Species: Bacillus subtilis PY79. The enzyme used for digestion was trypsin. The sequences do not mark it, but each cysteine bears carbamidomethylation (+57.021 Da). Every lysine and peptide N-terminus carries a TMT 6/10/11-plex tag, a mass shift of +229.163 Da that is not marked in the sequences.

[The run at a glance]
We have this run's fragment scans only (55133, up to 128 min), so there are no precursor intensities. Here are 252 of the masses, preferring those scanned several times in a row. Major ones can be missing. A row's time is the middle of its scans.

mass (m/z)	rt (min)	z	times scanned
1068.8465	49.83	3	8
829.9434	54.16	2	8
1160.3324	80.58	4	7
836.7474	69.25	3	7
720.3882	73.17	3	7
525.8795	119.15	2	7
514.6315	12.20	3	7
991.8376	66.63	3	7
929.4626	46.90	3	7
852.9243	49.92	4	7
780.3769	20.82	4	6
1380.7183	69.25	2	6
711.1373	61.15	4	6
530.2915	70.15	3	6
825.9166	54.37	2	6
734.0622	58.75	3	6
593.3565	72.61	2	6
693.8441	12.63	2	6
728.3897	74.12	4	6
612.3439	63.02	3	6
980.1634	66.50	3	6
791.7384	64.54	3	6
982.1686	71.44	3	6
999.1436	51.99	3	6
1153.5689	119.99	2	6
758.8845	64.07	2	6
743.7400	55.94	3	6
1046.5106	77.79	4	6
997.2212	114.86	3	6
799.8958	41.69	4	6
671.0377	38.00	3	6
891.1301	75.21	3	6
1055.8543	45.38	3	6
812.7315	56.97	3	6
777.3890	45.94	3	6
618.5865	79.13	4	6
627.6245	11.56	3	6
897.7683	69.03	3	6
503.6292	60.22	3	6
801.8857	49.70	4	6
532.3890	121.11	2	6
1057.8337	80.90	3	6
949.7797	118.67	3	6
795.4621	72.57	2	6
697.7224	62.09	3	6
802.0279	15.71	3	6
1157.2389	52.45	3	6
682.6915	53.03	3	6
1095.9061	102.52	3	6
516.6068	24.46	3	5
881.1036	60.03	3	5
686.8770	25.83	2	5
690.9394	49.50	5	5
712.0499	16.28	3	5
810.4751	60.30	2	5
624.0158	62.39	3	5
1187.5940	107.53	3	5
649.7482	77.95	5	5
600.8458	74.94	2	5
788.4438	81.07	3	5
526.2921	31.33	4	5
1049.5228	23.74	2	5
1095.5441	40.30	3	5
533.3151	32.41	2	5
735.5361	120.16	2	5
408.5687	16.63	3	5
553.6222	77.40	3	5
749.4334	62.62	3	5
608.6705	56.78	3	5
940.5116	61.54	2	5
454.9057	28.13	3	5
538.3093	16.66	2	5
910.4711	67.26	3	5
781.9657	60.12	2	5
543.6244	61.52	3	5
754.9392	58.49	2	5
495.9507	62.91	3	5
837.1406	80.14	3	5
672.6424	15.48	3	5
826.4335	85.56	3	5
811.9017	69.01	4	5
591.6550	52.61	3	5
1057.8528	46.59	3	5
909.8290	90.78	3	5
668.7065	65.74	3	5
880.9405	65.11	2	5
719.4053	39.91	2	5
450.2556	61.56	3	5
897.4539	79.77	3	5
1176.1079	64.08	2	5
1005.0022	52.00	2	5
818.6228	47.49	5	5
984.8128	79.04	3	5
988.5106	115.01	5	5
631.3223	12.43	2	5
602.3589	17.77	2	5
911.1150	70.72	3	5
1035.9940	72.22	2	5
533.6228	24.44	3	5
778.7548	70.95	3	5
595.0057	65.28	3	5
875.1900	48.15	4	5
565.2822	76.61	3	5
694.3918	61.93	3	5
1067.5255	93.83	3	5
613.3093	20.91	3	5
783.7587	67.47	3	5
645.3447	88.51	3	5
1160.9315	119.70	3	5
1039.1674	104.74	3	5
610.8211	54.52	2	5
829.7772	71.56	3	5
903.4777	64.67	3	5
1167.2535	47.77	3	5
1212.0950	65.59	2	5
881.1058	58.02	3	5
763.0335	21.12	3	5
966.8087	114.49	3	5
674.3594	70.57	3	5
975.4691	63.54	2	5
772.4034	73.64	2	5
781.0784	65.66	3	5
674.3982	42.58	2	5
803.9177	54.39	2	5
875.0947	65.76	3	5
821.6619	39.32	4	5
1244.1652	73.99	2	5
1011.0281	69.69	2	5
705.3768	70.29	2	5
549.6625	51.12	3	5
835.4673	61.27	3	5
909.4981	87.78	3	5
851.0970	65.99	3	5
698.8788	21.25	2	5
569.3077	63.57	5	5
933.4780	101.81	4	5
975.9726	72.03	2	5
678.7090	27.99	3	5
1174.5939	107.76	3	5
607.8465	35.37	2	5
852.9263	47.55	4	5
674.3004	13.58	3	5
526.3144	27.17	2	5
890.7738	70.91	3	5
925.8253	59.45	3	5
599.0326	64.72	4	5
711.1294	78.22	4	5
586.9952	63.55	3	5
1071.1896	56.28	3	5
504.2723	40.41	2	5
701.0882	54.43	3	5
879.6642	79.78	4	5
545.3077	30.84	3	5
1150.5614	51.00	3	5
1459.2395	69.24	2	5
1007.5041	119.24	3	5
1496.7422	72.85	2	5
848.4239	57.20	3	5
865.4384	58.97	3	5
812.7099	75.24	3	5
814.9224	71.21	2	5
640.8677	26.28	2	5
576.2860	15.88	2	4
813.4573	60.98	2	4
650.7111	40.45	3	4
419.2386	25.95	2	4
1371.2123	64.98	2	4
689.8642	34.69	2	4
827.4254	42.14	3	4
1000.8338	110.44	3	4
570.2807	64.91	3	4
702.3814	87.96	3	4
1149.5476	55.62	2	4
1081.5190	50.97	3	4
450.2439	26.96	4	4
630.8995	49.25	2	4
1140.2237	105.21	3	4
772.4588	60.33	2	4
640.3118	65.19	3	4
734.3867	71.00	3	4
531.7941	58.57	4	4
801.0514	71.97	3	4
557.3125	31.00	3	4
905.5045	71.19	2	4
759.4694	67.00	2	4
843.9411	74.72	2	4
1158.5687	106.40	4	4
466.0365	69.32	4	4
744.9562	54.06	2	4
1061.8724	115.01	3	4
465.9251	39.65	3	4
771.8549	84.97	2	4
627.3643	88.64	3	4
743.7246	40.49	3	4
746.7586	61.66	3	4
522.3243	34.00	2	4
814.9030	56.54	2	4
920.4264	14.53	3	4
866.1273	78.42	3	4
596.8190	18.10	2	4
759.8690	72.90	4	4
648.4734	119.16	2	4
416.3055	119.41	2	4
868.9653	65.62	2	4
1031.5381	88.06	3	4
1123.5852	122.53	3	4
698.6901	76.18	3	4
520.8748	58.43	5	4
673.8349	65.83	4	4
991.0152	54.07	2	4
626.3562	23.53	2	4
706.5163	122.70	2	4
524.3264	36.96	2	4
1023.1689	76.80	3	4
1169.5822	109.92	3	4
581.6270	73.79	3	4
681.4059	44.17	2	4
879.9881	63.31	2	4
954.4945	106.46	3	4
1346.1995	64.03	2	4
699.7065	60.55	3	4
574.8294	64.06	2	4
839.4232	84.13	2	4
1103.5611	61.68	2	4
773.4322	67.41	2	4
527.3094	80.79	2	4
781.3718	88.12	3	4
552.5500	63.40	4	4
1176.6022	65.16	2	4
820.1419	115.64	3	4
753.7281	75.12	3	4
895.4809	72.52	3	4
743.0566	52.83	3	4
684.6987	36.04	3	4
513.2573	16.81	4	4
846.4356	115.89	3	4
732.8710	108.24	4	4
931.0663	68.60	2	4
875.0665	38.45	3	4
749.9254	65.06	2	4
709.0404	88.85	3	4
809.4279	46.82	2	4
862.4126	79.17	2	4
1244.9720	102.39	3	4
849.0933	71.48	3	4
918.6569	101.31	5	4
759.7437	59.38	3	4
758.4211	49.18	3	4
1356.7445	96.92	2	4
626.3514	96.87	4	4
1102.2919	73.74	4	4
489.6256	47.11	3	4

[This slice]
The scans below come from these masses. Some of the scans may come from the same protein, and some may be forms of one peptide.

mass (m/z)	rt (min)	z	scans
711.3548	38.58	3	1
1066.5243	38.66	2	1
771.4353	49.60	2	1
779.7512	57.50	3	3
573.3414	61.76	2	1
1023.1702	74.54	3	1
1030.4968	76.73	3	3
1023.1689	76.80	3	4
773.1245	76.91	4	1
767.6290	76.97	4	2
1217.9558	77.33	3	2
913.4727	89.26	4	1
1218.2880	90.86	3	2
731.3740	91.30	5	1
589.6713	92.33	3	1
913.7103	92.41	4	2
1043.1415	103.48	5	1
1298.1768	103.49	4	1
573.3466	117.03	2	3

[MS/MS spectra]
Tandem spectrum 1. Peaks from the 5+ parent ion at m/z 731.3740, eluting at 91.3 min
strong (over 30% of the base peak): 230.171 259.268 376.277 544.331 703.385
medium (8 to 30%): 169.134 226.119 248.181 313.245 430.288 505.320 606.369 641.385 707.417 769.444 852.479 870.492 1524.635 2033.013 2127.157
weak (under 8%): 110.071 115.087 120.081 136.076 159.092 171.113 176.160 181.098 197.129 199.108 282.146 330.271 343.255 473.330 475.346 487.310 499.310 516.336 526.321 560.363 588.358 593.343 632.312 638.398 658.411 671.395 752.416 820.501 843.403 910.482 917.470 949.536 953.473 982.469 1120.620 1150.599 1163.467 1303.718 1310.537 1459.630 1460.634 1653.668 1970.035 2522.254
Fragment assignments: whole tag at 230.17; b3 at 544.33; y1 at 376.28; y4 at 707.42; y2 at 505.32; y3 at 606.37; b5 at 769.44; b6 at 870.49; int(PV-CO) at 169.13; b4 at 641.39; b6-H2O at 852.48; int(PQ) at 226.12; b2 at 430.29; y3-H2O at 588.36; int(PV) at 197.13; y5 at 820.50; a3 at 516.34; b1 at 343.26; imm(F) at 120.08; y2-H2O at 487.31; b5-NH3 at 752.42; int(TP-CO) at 171.11; int(TP) at 199.11; b7-H2O at 949.54; int(TP-H2O) at 181.10; b3-H2O at 526.32; y20-CH4SO at 2522.25
Likeliest peptide: ISNPQTPVPTTSEM[+15.9949]N[+0.9840]DRDFVNELLTTEK with an M+1 precursor, probability 0.40; else ISNPQTPVPTTSEM[+15.9949]NDRDFVN[+0.9840]ELLTTEK with an M+1 precursor, probability 0.35; else ISNPQTPVPTTSEM[+15.9949]N[+0.9840]DRDFVN[+0.9840]ELLTTEK, probability 0.10

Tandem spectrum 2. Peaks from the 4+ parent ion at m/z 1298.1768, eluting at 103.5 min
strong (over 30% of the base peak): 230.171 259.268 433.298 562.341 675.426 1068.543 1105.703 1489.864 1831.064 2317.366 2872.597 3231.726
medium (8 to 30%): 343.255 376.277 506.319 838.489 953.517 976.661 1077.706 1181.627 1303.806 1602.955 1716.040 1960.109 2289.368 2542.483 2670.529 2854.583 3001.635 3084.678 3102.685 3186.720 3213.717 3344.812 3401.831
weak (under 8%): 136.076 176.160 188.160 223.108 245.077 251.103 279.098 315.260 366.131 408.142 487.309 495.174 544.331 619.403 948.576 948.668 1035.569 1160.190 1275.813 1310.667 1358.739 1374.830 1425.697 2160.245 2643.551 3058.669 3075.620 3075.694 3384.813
Fragment assignments: b9 at 1489.86; b14 at 2317.37; whole tag at 230.17; y2 at 433.30; y3 at 562.34; b19 at 2872.60; b5 at 1105.70; b12 at 1831.06; b22 at 3231.73; y4 at 675.43; y7 at 1068.54; b20 at 3001.64; y5 at 838.49; b21 at 3102.69; b22-H2O at 3213.72; y6 at 953.52; b24 at 3401.83; b17 at 2670.53; b21-H2O at 3084.68; b10 at 1602.96; a14 at 2289.37; b4 at 976.66; b16 at 2542.48; a5 at 1077.71; b1 at 343.26; y1 at 376.28; y8 at 1181.63; b2 at 506.32; b7 at 1303.81; b13 at 1960.11; b11 at 1716.04; b23 at 3344.81; b19-H2O at 2854.58; b24-NH3 at 3384.81; b8 at 1374.83; imm(Y) at 136.08; int(DE) at 245.08; int(SYD) at 366.13; b3 at 619.40; a1 at 315.26; int(SY-CO) at 223.11; y9 at 1310.67; y10 at 1425.70; int(KE) at 487.31; int(YD) at 279.10; int(SY) at 251.10; a4 at 948.67; a7 at 1275.81; y3-H2O at 544.33; int(SYDE) at 495.17; int(YDE) at 408.14
Likeliest peptide: LYLKEPTADLLDEKPQQSDETELGISYDEIDDYLEGK, probability 0.99

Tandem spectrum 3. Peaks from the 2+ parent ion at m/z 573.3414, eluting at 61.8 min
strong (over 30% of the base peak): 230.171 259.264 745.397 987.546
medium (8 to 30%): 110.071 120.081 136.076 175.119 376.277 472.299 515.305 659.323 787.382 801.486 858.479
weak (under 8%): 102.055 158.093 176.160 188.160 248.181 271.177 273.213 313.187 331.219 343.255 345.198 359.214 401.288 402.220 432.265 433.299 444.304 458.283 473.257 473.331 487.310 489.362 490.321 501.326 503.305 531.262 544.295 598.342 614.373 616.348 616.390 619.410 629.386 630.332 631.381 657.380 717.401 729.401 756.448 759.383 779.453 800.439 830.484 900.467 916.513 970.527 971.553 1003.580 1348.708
Fragment assignments: whole tag at 230.17; b5 at 745.40; y7 at 801.49; y1 at 175.12; b3 at 515.31; b6 at 858.48; b1 at 345.20; a5 at 717.40; imm(E) at 102.06; b4 at 616.35; a3 at 487.31; y3 at 401.29; a6 at 830.48; y2-NH3 at 271.18; b4-H2O at 598.34; b2 at 402.22; y1-NH3 at 158.09; y5 at 631.38
Likeliest peptide: DGLTEILR, probability 0.99

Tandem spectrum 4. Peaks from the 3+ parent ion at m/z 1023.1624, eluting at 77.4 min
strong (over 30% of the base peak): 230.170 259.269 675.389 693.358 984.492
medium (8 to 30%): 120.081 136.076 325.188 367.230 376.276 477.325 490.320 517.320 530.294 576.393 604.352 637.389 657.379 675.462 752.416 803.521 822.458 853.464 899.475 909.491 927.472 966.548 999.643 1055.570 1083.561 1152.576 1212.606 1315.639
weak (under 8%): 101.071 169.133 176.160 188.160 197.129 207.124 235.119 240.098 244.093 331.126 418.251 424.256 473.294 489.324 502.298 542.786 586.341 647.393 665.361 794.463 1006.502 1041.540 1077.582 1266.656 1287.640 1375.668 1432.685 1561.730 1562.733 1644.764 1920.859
Fragment assignments: whole tag at 230.17; b5 at 675.39; y1 at 376.28; y5 at 853.46; b9 at 1152.58; b4 at 604.35; b6 at 822.46; y3 at 637.39; b3 at 517.32; imm(Y) at 136.08; y2 at 490.32; y4 at 752.42; imm(F) at 120.08; b5-H2O at 657.38; y6 at 966.55; b7 at 909.49; b10 at 1315.64; b8-H2O at 1006.50; b2 at 418.25; a6 at 794.46; a5 at 647.39; b4-H2O at 586.34; y9 at 1266.66; a3 at 489.32; imm(Q) at 101.07; y2-NH3 at 473.29; a10 at 1287.64; y7-NH3 at 1077.58; int(SDQ) at 331.13
Likeliest peptide: STVSAFSDQYQQETGDQLTDFNK, probability 0.90

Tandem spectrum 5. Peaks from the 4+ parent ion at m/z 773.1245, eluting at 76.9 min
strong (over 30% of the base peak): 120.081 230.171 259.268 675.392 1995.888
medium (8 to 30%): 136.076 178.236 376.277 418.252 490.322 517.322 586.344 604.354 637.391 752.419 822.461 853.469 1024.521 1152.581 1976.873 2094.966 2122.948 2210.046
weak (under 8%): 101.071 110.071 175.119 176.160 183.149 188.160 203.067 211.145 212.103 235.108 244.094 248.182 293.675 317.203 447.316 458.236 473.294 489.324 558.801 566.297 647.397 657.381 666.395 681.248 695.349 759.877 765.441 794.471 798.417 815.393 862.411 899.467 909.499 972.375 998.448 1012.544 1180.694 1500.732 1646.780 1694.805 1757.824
Compared with scan 4, the neutral mass is about 22.00 Da heavier. Shared peaks include scan 4's b6, b7, b9, y1, y2, y3, y4 and y5.
Fragment assignments: b5 at 675.39; b16 at 1995.89; whole tag at 230.17; imm(F) at 120.08; y3 at 637.39; y1 at 376.28; y2 at 490.32; b4 at 604.35; b8 at 1024.52; b6 at 822.46; y4 at 752.42; imm(Y) at 136.08; y5 at 853.47; b3 at 517.32; b4-H2O at 586.34; b2 at 418.25; b9 at 1152.58; y13-NH3 at 1757.82; y11-H2O at 1500.73; y12 at 1646.78; b5-H2O at 657.38; a3 at 489.32; y2-NH3 at 473.29; imm(Q) at 101.07; int(FS) at 235.11; a5 at 647.40; b7 at 909.50; int(DQ) at 244.09; y11(2+) at 759.88; int(SD) at 203.07; y12-NH3(2+) at 815.39; a6 at 794.47; b1 at 317.20
Likeliest peptide: STVSAFSDQYQQETGDQLTDFNK with a sodium ion in place of a proton (+21.982 Da) (unlocalised), probability 0.90

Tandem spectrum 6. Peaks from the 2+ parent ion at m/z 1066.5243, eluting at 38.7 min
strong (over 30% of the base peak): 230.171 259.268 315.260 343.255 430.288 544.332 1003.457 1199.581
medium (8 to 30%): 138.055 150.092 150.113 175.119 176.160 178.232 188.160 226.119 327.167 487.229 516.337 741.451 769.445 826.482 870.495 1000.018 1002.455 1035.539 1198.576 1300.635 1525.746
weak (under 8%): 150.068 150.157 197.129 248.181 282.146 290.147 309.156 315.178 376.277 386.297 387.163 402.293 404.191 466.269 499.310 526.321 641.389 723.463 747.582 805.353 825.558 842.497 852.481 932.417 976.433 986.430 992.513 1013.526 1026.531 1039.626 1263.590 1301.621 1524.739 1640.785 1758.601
Fragment assignments: whole tag at 230.17; b3 at 544.33; b2 at 430.29; b1 at 343.26; a1 at 315.26; y1 at 175.12; a3 at 516.34; b5 at 769.45; b6 at 870.50; y9-CH4SO at 1002.46; y11-CH4SO at 1198.58; a5 at 741.45; y4-CH4SO at 487.23; int(PQT) at 327.17; a6 at 842.50; b6-H2O at 852.48; y3 at 404.19; a2 at 402.29; b4 at 641.39; b3-H2O at 526.32; y14-CH4SO at 1524.74; y3-NH3 at 387.16; int(PQT-H2O) at 309.16; y2 at 290.15
Likeliest peptide: ISNPQTPVPTTSEM[+15.9949]NDR, probability 0.99

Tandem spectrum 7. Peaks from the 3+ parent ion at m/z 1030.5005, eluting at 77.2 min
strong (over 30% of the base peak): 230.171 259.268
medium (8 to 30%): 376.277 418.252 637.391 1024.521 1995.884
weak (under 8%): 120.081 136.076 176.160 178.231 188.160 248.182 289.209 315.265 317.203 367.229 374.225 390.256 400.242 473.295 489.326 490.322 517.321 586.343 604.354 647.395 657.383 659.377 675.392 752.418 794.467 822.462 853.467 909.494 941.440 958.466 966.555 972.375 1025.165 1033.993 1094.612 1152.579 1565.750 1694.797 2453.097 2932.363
Same neutral mass as scan 5, at another charge and at about the same time. The peaks in common include scan 5's b8, b9, b16, y1, y2, y3, y4 and y5.
Fragment assignments: whole tag at 230.17; y3 at 637.39; b2 at 418.25; y1 at 376.28; b8 at 1024.52; b16 at 1995.88; b4 at 604.35; b5 at 675.39; b3 at 517.32; a3 at 489.33; b1 at 317.20; a2 at 390.26; y4 at 752.42; b6 at 822.46; a1 at 289.21; imm(Y) at 136.08; y5 at 853.47; y2-NH3 at 473.30; b20 at 2453.10; imm(F) at 120.08; b9 at 1152.58; y7 at 1094.61; a5 at 647.40; y2 at 490.32; b2-H2O at 400.24; b5-H2O at 657.38; b4-H2O at 586.34; y6 at 966.56; b7 at 909.49; a6 at 794.47
Likeliest peptide: STVSAFSDQYQQETGDQLTDFNK with a sodium ion in place of a proton (+21.982 Da) (unlocalised), probability 0.90

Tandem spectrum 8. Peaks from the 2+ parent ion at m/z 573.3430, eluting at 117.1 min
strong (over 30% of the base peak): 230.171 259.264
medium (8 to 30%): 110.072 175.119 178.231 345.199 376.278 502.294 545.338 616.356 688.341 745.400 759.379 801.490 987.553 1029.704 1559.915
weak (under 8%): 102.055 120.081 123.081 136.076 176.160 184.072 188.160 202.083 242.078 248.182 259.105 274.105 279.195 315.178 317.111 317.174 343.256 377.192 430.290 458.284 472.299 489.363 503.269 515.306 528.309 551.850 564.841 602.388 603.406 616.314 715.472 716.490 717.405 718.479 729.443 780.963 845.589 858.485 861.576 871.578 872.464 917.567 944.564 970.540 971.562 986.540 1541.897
The same precursor as scan 3, but 55 min later. The peaks in common include scan 3's b1, b3, b4, b5, b6, y1 and y7.
Fragment assignments: whole tag at 230.17; b1 at 345.20; b5 at 745.40; y1 at 175.12; y7 at 801.49; b4 at 616.36; b6 at 858.49; b7 at 971.56; a5 at 717.41; b3 at 515.31; imm(E) at 102.06
Likeliest peptide: DGLTEILR, probability 0.90

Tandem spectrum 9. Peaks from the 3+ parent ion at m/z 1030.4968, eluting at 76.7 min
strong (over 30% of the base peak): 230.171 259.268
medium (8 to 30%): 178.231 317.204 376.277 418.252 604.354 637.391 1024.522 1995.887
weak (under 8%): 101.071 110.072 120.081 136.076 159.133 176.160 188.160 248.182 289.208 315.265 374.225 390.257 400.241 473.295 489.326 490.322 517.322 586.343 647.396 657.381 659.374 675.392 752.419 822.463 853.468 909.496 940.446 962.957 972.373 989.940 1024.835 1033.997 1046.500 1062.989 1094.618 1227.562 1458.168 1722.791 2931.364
The same neutral mass as scan 5, at another charge and at about the same time. Recurring here: that scan's b7, b8, b16, y1, y2, y3, y4 and y5.
Fragment assignments: whole tag at 230.17; b16 at 1995.89; y3 at 637.39; b2 at 418.25; b4 at 604.35; y1 at 376.28; b8 at 1024.52; b1 at 317.20; b5 at 675.39; b3 at 517.32; a3 at 489.33; a2 at 390.26; b6 at 822.46; y2 at 490.32; y7 at 1094.62; a1 at 289.21; b5-H2O at 657.38; imm(F) at 120.08; b2-H2O at 400.24; y4 at 752.42; y2-NH3 at 473.30; imm(Y) at 136.08; a5 at 647.40; y5 at 853.47; b4-H2O at 586.34; b13 at 1722.79; b7 at 909.50; precursor-NH3(3+) at 1024.84; imm(Q) at 101.07
Likeliest peptide: STVSAFSDQYQQETGDQLTDFNK plus a sodium ion in place of a proton (+21.982 Da), site not determined, probability 0.90

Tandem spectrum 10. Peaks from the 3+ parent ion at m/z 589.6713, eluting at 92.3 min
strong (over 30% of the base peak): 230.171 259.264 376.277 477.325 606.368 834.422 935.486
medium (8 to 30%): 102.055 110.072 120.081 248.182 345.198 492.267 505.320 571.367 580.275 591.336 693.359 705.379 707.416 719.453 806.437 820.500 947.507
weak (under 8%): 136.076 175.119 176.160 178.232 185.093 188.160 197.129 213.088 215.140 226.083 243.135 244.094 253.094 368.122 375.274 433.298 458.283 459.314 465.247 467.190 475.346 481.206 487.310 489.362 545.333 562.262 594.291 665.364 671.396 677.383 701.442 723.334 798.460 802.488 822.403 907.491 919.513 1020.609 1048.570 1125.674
Fragment assignments: y1 at 376.28; b5 at 834.42; y3 at 606.37; whole tag at 230.17; b4 at 705.38; y2 at 505.32; y4 at 707.42; b6 at 947.51; b1 at 345.20; b2 at 492.27; b3 at 591.34; imm(E) at 102.06; y5 at 820.50; imm(F) at 120.08; y2-H2O at 487.31; a6 at 919.51; int(LT) at 215.14; int(EL) at 243.14; int(LT-H2O) at 197.13; y5-H2O at 802.49; int(NE-H2O) at 226.08; int(NE) at 244.09; a4 at 677.38
Likeliest peptide: DFVNELLTTEK, probability 0.99

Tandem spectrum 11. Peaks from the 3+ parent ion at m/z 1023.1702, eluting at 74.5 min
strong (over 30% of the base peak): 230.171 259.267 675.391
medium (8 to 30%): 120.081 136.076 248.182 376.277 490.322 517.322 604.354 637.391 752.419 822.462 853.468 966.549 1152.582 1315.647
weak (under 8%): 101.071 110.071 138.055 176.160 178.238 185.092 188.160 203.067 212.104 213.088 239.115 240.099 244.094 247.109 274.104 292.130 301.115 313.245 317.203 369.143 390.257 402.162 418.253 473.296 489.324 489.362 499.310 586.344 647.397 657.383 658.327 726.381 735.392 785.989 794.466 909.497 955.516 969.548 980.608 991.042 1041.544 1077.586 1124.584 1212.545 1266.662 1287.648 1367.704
Same precursor as scan 4, but 3 min earlier. Shared peaks include that scan's b10, y1, y2, y3, y4, y5, y6 and y9.
Fragment assignments: whole tag at 230.17; b5 at 675.39; y5 at 853.47; y1 at 376.28; y3 at 637.39; b9 at 1152.58; b4 at 604.35; b6 at 822.46; y4 at 752.42; y2 at 490.32; imm(Y) at 136.08; b10 at 1315.65; b3 at 517.32; y6 at 966.55; imm(F) at 120.08; a5 at 647.40; b7 at 909.50; y9 at 1266.66; b2 at 418.25; b4-H2O at 586.34; a9 at 1124.58; a6 at 794.47; int(DQ) at 244.09; a3 at 489.32; b5-H2O at 657.38; y2-NH3 at 473.30; b1 at 317.20; y7-NH3 at 1077.59; imm(Q) at 101.07; a10 at 1287.65; y10 at 1367.70; int(SD) at 203.07; int(QY) at 292.13; a2 at 390.26; y4-NH3 at 735.39; b3-H2O at 499.31; int(TGDQ) at 402.16; int(TGD) at 274.10; int(GDQ) at 301.12
Likeliest peptide: STVSAFSDQYQQETGDQLTDFNK, probability 0.99

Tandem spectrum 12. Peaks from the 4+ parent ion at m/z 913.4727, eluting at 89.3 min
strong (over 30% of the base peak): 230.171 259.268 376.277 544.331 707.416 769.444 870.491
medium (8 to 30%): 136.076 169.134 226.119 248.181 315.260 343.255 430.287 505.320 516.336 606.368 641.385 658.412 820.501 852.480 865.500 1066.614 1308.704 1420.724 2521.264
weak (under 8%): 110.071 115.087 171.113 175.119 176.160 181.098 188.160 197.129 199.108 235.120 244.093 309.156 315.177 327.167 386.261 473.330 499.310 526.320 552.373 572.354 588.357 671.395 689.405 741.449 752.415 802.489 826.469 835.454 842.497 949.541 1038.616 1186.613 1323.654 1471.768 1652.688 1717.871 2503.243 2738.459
Compared with scan 6, the neutral mass is about 1518.83 Da heavier. Shared peaks include scan 6's b1, b2, b3, b4, b5 and b6.
Fragment assignments: b3 at 544.33; whole tag at 230.17; b6 at 870.49; y1 at 376.28; y4 at 707.42; b5 at 769.44; b6-H2O at 852.48; y2 at 505.32; y3 at 606.37; y20-CH4SO at 2521.26; b4 at 641.39; y5 at 820.50; b1 at 343.26; b8 at 1066.61; int(PV-CO) at 169.13; b2 at 430.29; int(PQ) at 226.12; a3 at 516.34; a1 at 315.26; a6 at 842.50; a5 at 741.45; a8 at 1038.62; b5-NH3 at 752.42; int(TP-H2O) at 181.10; y3-H2O at 588.36; b3-H2O at 526.32; y4-H2O at 689.41; int(PV) at 197.13; b7-H2O at 949.54; int(PQT-H2O) at 309.16; int(TP-CO) at 171.11; y5-H2O at 802.49; int(TP) at 199.11; int(PQT) at 327.17; int(NE) at 244.09
Likeliest peptide: ISNPQTPVPTTSEM[+15.9949]NDRDFVNELLTTEK, probability 0.90

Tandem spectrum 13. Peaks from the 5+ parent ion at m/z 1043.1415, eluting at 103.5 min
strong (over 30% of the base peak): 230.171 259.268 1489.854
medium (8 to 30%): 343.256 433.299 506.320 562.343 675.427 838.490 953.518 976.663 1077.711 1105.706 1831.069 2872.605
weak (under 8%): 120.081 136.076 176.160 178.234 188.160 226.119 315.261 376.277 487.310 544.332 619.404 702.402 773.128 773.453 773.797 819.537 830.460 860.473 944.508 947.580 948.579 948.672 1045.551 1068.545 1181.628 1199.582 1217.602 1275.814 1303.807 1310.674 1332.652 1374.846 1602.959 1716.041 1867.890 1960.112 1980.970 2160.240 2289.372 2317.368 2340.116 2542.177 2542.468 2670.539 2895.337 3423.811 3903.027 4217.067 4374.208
Compared with scan 2, the neutral mass is about 21.99 Da heavier. Shared peaks include that scan's y1, y2, y3, y4, y5, y6, y7 and y8. Shifted by that mass: that scan's y9 to 1332.65.
Fragment assignments: whole tag at 230.17; b5 at 1105.71; y2 at 433.30; b12 at 1831.07; y3 at 562.34; y5 at 838.49; y4 at 675.43; a5 at 1077.71; b4 at 976.66; b1 at 343.26; y6 at 953.52; b2 at 506.32; b19 at 2872.61; b10 at 1602.96; a1 at 315.26; y7 at 1068.55; imm(Y) at 136.08; y1 at 376.28; b32 at 4374.21; b3 at 619.40; a14 at 2289.37; b13 at 1960.11; b14 at 2317.37; b7 at 1303.81; y15 at 1980.97; y18 at 2340.12; int(KE) at 487.31; y23 at 2895.34; b8 at 1374.85; y9 at 1332.65; a7 at 1275.81; b11 at 1716.04; y14 at 1867.89; b14(3+) at 773.13; y3-H2O at 544.33; y8 at 1181.63; b16 at 2542.47; y20 at 2542.18; b17 at 2670.54; int(PQ) at 226.12; a4 at 948.67
Likeliest peptide: LYLKEPTADLLDEKPQQSDETELGISYDEIDDYLEGK and a sodium ion in place of a proton (+21.982 Da), position not fixed by the fragments, probability 0.90

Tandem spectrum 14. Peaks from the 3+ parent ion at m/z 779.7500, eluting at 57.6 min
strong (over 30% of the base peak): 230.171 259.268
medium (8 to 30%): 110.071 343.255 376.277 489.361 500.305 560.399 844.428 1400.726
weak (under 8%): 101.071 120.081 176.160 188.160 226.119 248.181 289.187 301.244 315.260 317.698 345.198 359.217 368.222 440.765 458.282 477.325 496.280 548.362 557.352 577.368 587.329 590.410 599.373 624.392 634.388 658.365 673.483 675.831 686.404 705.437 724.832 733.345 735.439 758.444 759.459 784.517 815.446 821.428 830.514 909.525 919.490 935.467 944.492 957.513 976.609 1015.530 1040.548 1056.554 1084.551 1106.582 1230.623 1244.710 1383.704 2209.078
Fragment assignments: whole tag at 230.17; y1 at 376.28; y3 at 560.40; b1 at 343.26; y2 at 489.36; imm(H) at 110.07; b3 at 577.37; y4 at 673.48; b8 at 1106.58; b11(2+) at 733.35; a1 at 315.26; b5-H2O(2+) at 359.22; b4(2+) at 317.70; b7(2+) at 496.28; b3(2+) at 289.19; b10(2+) at 675.83; b4 at 634.39; b11-NH3(2+) at 724.83; y5-NH3 at 784.52; b5(2+) at 368.22; b5 at 735.44; imm(Q) at 101.07
Likeliest peptide: LPHGTQQDEDDAQLALK, probability 0.99
Likely also present: VEEAYNFTK/2 at m/z 779.93, with b2 at 458.28; y2 at 477.33; b3 at 587.33; y3 at 624.39; b4 at 658.37; b5 at 821.43; b6 at 935.47; y8 at 1230.62

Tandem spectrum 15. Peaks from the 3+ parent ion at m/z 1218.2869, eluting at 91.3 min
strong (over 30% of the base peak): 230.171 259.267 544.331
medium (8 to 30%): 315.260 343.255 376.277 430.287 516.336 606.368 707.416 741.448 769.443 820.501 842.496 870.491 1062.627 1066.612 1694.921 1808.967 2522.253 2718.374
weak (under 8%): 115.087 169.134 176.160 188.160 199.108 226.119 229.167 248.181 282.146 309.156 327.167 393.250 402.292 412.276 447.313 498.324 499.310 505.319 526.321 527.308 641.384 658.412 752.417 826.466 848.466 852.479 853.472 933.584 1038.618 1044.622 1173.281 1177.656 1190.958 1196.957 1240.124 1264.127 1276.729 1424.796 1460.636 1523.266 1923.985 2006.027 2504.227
Fragment assignments: whole tag at 230.17; b3 at 544.33; b2 at 430.29; b1 at 343.26; a1 at 315.26; b5 at 769.44; b6 at 870.49; y1 at 376.28; a3 at 516.34; y20-CH4SO at 2522.25; y7 at 1062.63; y12 at 1694.92; y4 at 707.42; y22-CH4SO at 2718.37; y3 at 606.37; b8 at 1066.61; a5 at 741.45; a6 at 842.50; y5 at 820.50; int(PQ) at 226.12; int(PQT) at 327.17; y2 at 505.32; b3-H2O at 526.32; a8 at 1038.62; y8 at 1177.66; y6 at 933.58; b6-H2O at 852.48; y14 at 1923.99; b4 at 641.38; a2 at 402.29; int(PQT-H2O) at 309.16; b2-H2O at 412.28; y9 at 1276.73; b3-NH3 at 527.31; b6-NH3 at 853.47; int(TP) at 199.11; b5-NH3 at 752.42; y7-H2O at 1044.62
Likeliest peptide: ISNPQTPVPTTSEM[+15.9949]NDRDFVN[+0.9840]ELLTTEK with an M+1 precursor, probability 0.85

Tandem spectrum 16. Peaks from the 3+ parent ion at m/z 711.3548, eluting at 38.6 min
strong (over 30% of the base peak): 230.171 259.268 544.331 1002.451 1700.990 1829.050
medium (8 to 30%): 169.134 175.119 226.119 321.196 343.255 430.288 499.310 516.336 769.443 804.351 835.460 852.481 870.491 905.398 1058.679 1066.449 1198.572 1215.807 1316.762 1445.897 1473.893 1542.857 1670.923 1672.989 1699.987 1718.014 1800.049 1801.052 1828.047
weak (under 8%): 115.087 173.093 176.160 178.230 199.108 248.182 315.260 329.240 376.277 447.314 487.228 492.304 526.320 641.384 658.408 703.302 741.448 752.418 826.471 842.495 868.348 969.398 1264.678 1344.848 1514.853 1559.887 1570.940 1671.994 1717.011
Same neutral mass as scan 6, at another charge and at about the same time. Shared peaks include that scan's b1, b2, b3, b4, b5, b6 and y1.
Fragment assignments: b3 at 544.33; y9-CH4SO at 1002.45; whole tag at 230.17; y11-CH4SO at 1198.57; b5 at 769.44; y9 at 1066.45; b6 at 870.49; b6-H2O at 852.48; b2 at 430.29; y8-CH4SO at 905.40; a3 at 516.34; b1 at 343.26; y1 at 175.12; y7-CH4SO at 804.35; y7 at 868.35; a1 at 315.26; a5 at 741.45; b5-NH3 at 752.42; a6 at 842.50; y8 at 969.40; b4 at 641.38; b3-H2O at 526.32; y6-CH4SO at 703.30; y4-CH4SO at 487.23
Likeliest peptide: ISNPQTPVPTTSEM[+15.9949]NDR, probability 0.99

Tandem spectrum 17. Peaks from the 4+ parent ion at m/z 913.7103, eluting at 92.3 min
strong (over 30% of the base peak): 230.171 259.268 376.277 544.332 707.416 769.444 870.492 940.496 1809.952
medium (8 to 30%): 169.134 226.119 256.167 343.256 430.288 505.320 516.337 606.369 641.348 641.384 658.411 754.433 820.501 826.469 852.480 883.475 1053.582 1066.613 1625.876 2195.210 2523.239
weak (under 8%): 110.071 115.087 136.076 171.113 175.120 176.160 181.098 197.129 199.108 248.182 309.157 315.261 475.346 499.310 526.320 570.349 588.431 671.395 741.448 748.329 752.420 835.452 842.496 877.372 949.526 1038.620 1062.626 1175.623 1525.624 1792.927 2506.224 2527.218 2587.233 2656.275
Fragment assignments: b3 at 544.33; y1 at 376.28; b6 at 870.49; whole tag at 230.17; y4 at 707.42; b5 at 769.44; y13 at 1809.95; y2 at 505.32; y3 at 606.37; b6-H2O at 852.48; b4 at 641.38; b8 at 1066.61; y5 at 820.50; int(PV-CO) at 169.13; b1 at 343.26; b2 at 430.29; int(PQ) at 226.12; a3 at 516.34; a6 at 842.50; y7 at 1062.63; b5-NH3 at 752.42; a8 at 1038.62; a5 at 741.45; b3-H2O at 526.32; y13-NH3 at 1792.93; a1 at 315.26; b7-H2O at 949.53; int(TP-H2O) at 181.10; int(TP-CO) at 171.11; int(PV) at 197.13; int(TP) at 199.11
Likeliest peptide: ISNPQTPVPTTSEM[+15.9949]NDRDFVN[+0.9840]ELLTTEK, probability 0.50; else ISNPQTPVPTTSEM[+15.9949]N[+0.9840]DRDFVNELLTTEK, probability 0.20; else ISNPQTPVPTTSEM[+15.9949]NDRDFVNELLTTEK with an M+1 precursor, probability 0.10

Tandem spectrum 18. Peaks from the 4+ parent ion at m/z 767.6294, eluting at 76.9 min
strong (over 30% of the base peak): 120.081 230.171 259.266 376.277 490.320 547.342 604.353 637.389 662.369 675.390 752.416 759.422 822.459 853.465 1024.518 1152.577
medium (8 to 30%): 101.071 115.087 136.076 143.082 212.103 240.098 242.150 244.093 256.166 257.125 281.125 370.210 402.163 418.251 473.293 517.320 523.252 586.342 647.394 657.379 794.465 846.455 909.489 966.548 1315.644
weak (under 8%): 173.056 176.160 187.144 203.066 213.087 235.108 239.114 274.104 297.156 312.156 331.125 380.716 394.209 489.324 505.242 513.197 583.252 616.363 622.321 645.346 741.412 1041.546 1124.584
The same neutral mass as scan 11, at another charge, but 2 min later. The peaks in common include scan 11's b9, b10, y1, y2, y3, y4, y5 and y6.
Fragment assignments: b5 at 675.39; y2 at 490.32; b6 at 822.46; whole tag at 230.17; y5 at 853.47; b8 at 1024.52; y3 at 637.39; imm(F) at 120.08; y1 at 376.28; b4 at 604.35; b9 at 1152.58; y4 at 752.42; b3 at 517.32; imm(Y) at 136.08; b5-H2O at 657.38; b7 at 909.49; b4-H2O at 586.34; int(QL) at 242.15; b10 at 1315.64; b2 at 418.25; int(QQ) at 257.13; imm(Q) at 101.07; a5 at 647.39; y6 at 966.55; y2-NH3 at 473.29; int(DQ) at 244.09; int(TGDQ) at 402.16; a6 at 794.47; int(FS) at 235.11; a9 at 1124.58; int(SDQ) at 331.13; int(TGD) at 274.10; int(SD) at 203.07; a3 at 489.32; int(GD) at 173.06
Likeliest peptide: STVSAFSDQYQQETGDQLTDFNK, probability 0.99

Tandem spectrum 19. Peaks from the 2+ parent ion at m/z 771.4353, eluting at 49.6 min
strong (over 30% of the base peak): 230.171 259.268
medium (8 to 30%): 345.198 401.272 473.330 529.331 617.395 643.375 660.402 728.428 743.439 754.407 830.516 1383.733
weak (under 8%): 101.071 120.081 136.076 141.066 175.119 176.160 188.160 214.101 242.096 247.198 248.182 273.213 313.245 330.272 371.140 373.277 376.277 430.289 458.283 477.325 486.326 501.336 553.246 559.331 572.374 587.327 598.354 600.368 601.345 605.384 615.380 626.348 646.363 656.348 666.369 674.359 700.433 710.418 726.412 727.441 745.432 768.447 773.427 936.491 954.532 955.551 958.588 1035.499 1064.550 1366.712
Fragment assignments: whole tag at 230.17; b1 at 345.20; y1 at 376.28; b4 at 674.36; b3 at 587.33; b5 at 773.43; y4 at 768.45; y2 at 477.33; a5 at 745.43; b2 at 458.28; y3 at 605.38; b6 at 936.49; a2 at 430.29; b4-H2O at 656.35; imm(Y) at 136.08; imm(Q) at 101.07; b7 at 1064.55; a3 at 559.33; a4 at 646.36
Likeliest peptide: DIESVYQTK with an M+1 precursor, probability 0.90

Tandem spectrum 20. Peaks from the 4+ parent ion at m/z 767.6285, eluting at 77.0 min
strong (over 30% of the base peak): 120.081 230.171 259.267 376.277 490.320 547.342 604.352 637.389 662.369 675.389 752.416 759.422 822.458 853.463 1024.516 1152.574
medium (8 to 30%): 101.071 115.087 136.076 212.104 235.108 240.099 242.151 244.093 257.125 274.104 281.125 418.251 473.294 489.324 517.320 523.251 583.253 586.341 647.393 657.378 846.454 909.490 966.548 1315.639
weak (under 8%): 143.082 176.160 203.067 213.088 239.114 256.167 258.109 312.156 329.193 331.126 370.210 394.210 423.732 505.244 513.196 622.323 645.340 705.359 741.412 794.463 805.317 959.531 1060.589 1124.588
Same precursor as scan 18 and at about the same time. Recurring here: scan 18's b9, b10, y1, y2, y3, y4, y5 and y6.
Fragment assignments: b5 at 675.39; y2 at 490.32; whole tag at 230.17; y3 at 637.39; imm(F) at 120.08; y5 at 853.46; y1 at 376.28; y4 at 752.42; b6 at 822.46; b8 at 1024.52; b4 at 604.35; b9 at 1152.57; b7 at 909.49; b3 at 517.32; imm(Y) at 136.08; b4-H2O at 586.34; int(QL) at 242.15; b5-H2O at 657.38; int(QE-H2O) at 240.10; y2-NH3 at 473.29; b2 at 418.25; imm(Q) at 101.07; y6 at 966.55; int(QQ) at 257.13; b10 at 1315.64; int(DQ) at 244.09; a5 at 647.39; int(FS) at 235.11; int(TGD) at 274.10; a3 at 489.32; a6 at 794.46; int(SD) at 203.07; int(SDQ) at 331.13; a9 at 1124.59; int(QE) at 258.11
Likeliest peptide: STVSAFSDQYQQETGDQLTDFNK, probability 0.99

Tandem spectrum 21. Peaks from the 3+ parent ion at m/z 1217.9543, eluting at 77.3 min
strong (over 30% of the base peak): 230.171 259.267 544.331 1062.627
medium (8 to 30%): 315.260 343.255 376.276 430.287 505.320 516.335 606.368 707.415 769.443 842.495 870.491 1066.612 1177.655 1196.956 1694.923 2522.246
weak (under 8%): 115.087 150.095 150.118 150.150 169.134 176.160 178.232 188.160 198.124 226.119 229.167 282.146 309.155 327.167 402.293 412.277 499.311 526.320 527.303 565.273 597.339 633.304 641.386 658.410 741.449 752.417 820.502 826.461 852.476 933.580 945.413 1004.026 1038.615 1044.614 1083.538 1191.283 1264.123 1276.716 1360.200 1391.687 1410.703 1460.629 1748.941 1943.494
Relative to scan 12, this peptide measures about 0.98 Da heavier. Shared peaks include scan 12's b5, b6, b8, y1, y2, y3, y4 and y5.
Fragment assignments: whole tag at 230.17; b3 at 544.33; y7 at 1062.63; b1 at 343.26; y1 at 376.28; a1 at 315.26; b5 at 769.44; b2 at 430.29; b6 at 870.49; a3 at 516.34; y12 at 1694.92; y8 at 1177.66; y3 at 606.37; b8 at 1066.61; y20-CH4SO at 2522.25; y4 at 707.42; y2 at 505.32; a6 at 842.50; a8 at 1038.62; int(PQ) at 226.12; a5 at 741.45; int(PQT) at 327.17; y5 at 820.50; b6-H2O at 852.48; b3-H2O at 526.32; y6 at 933.58; y7-H2O at 1044.61; b4 at 641.39; a2 at 402.29; b3-NH3 at 527.30; b2-H2O at 412.28; y9 at 1276.72; int(PQT-H2O) at 309.16; y22(2+) at 1391.69; int(PQ-CO) at 198.12; b5-NH3 at 752.42
Likeliest peptide: ISNPQTPVPTTSEM[+15.9949]NDRDFVN[+0.9840]ELLTTEK, probability 0.99

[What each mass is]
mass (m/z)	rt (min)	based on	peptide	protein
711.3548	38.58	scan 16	ISNPQTPVPTTSEM[+15.9949]NDR	yusN
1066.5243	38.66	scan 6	ISNPQTPVPTTSEM[+15.9949]NDR	yusN
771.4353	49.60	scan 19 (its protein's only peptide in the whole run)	DIESVYQTK with an M+1 precursor	ytrI (rests on one peptide)
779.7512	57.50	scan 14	LPHGTQQDEDDAQLALK	nadE
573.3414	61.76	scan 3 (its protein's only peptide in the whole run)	DGLTEILR	yloU (rests on one peptide)
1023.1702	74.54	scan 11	STVSAFSDQYQQETGDQLTDFNK	nadE
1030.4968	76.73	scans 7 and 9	STVSAFSDQYQQETGDQLTDFNK + a sodium ion in place of a proton (+21.982 Da) (site open)	nadE
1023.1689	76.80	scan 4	STVSAFSDQYQQETGDQLTDFNK	nadE
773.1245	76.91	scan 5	STVSAFSDQYQQETGDQLTDFNK with a sodium ion in place of a proton (+21.982 Da); the site is not settled	nadE
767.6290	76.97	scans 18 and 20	STVSAFSDQYQQETGDQLTDFNK	nadE
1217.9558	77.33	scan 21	ISNPQTPVPTTSEM[+15.9949]NDRDFVN[+0.9840]ELLTTEK	yusN
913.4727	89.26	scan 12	ISNPQTPVPTTSEM[+15.9949]NDRDFVNELLTTEK	yusN
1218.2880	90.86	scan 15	ISNPQTPVPTTSEM[+15.9949]NDRDFVN[+0.9840]ELLTTEK with an M+1 precursor	yusN
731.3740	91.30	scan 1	ISNPQTPVPTTSEM[+15.9949]N[+0.9840]DRDFVNELLTTEK with an M+1 precursor (uncertain)	yusN
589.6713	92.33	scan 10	DFVNELLTTEK	yusN
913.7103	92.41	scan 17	ISNPQTPVPTTSEM[+15.9949]NDRDFVN[+0.9840]ELLTTEK (only a guess)	yusN, if the peptide is right
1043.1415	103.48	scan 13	LYLKEPTADLLDEKPQQSDETELGISYDEIDDYLEGK and a sodium ion in place of a proton (+21.982 Da), position not fixed by the fragments	nadE
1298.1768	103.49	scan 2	LYLKEPTADLLDEKPQQSDETELGISYDEIDDYLEGK	nadE
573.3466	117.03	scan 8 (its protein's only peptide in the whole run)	DGLTEILR	yloU (rests on one peptide)

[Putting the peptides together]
- Scans 1, 6, 10, 12, 15, 16 and 21: 3 peptides of Uncharacterized protein YusN (yusN, O32180). These scans cover residues 8-35 of its 110 residues. Scan 17 may belong here too.
- Scans 2, 4, 5, 7, 9, 11, 13, 14, 18 and 20: 3 peptides of NH(3)-dependent NAD(+) synthetase (nadE, P08164). These scans cover residues 80-96, 110-132 and 203-239 of its 272 residues.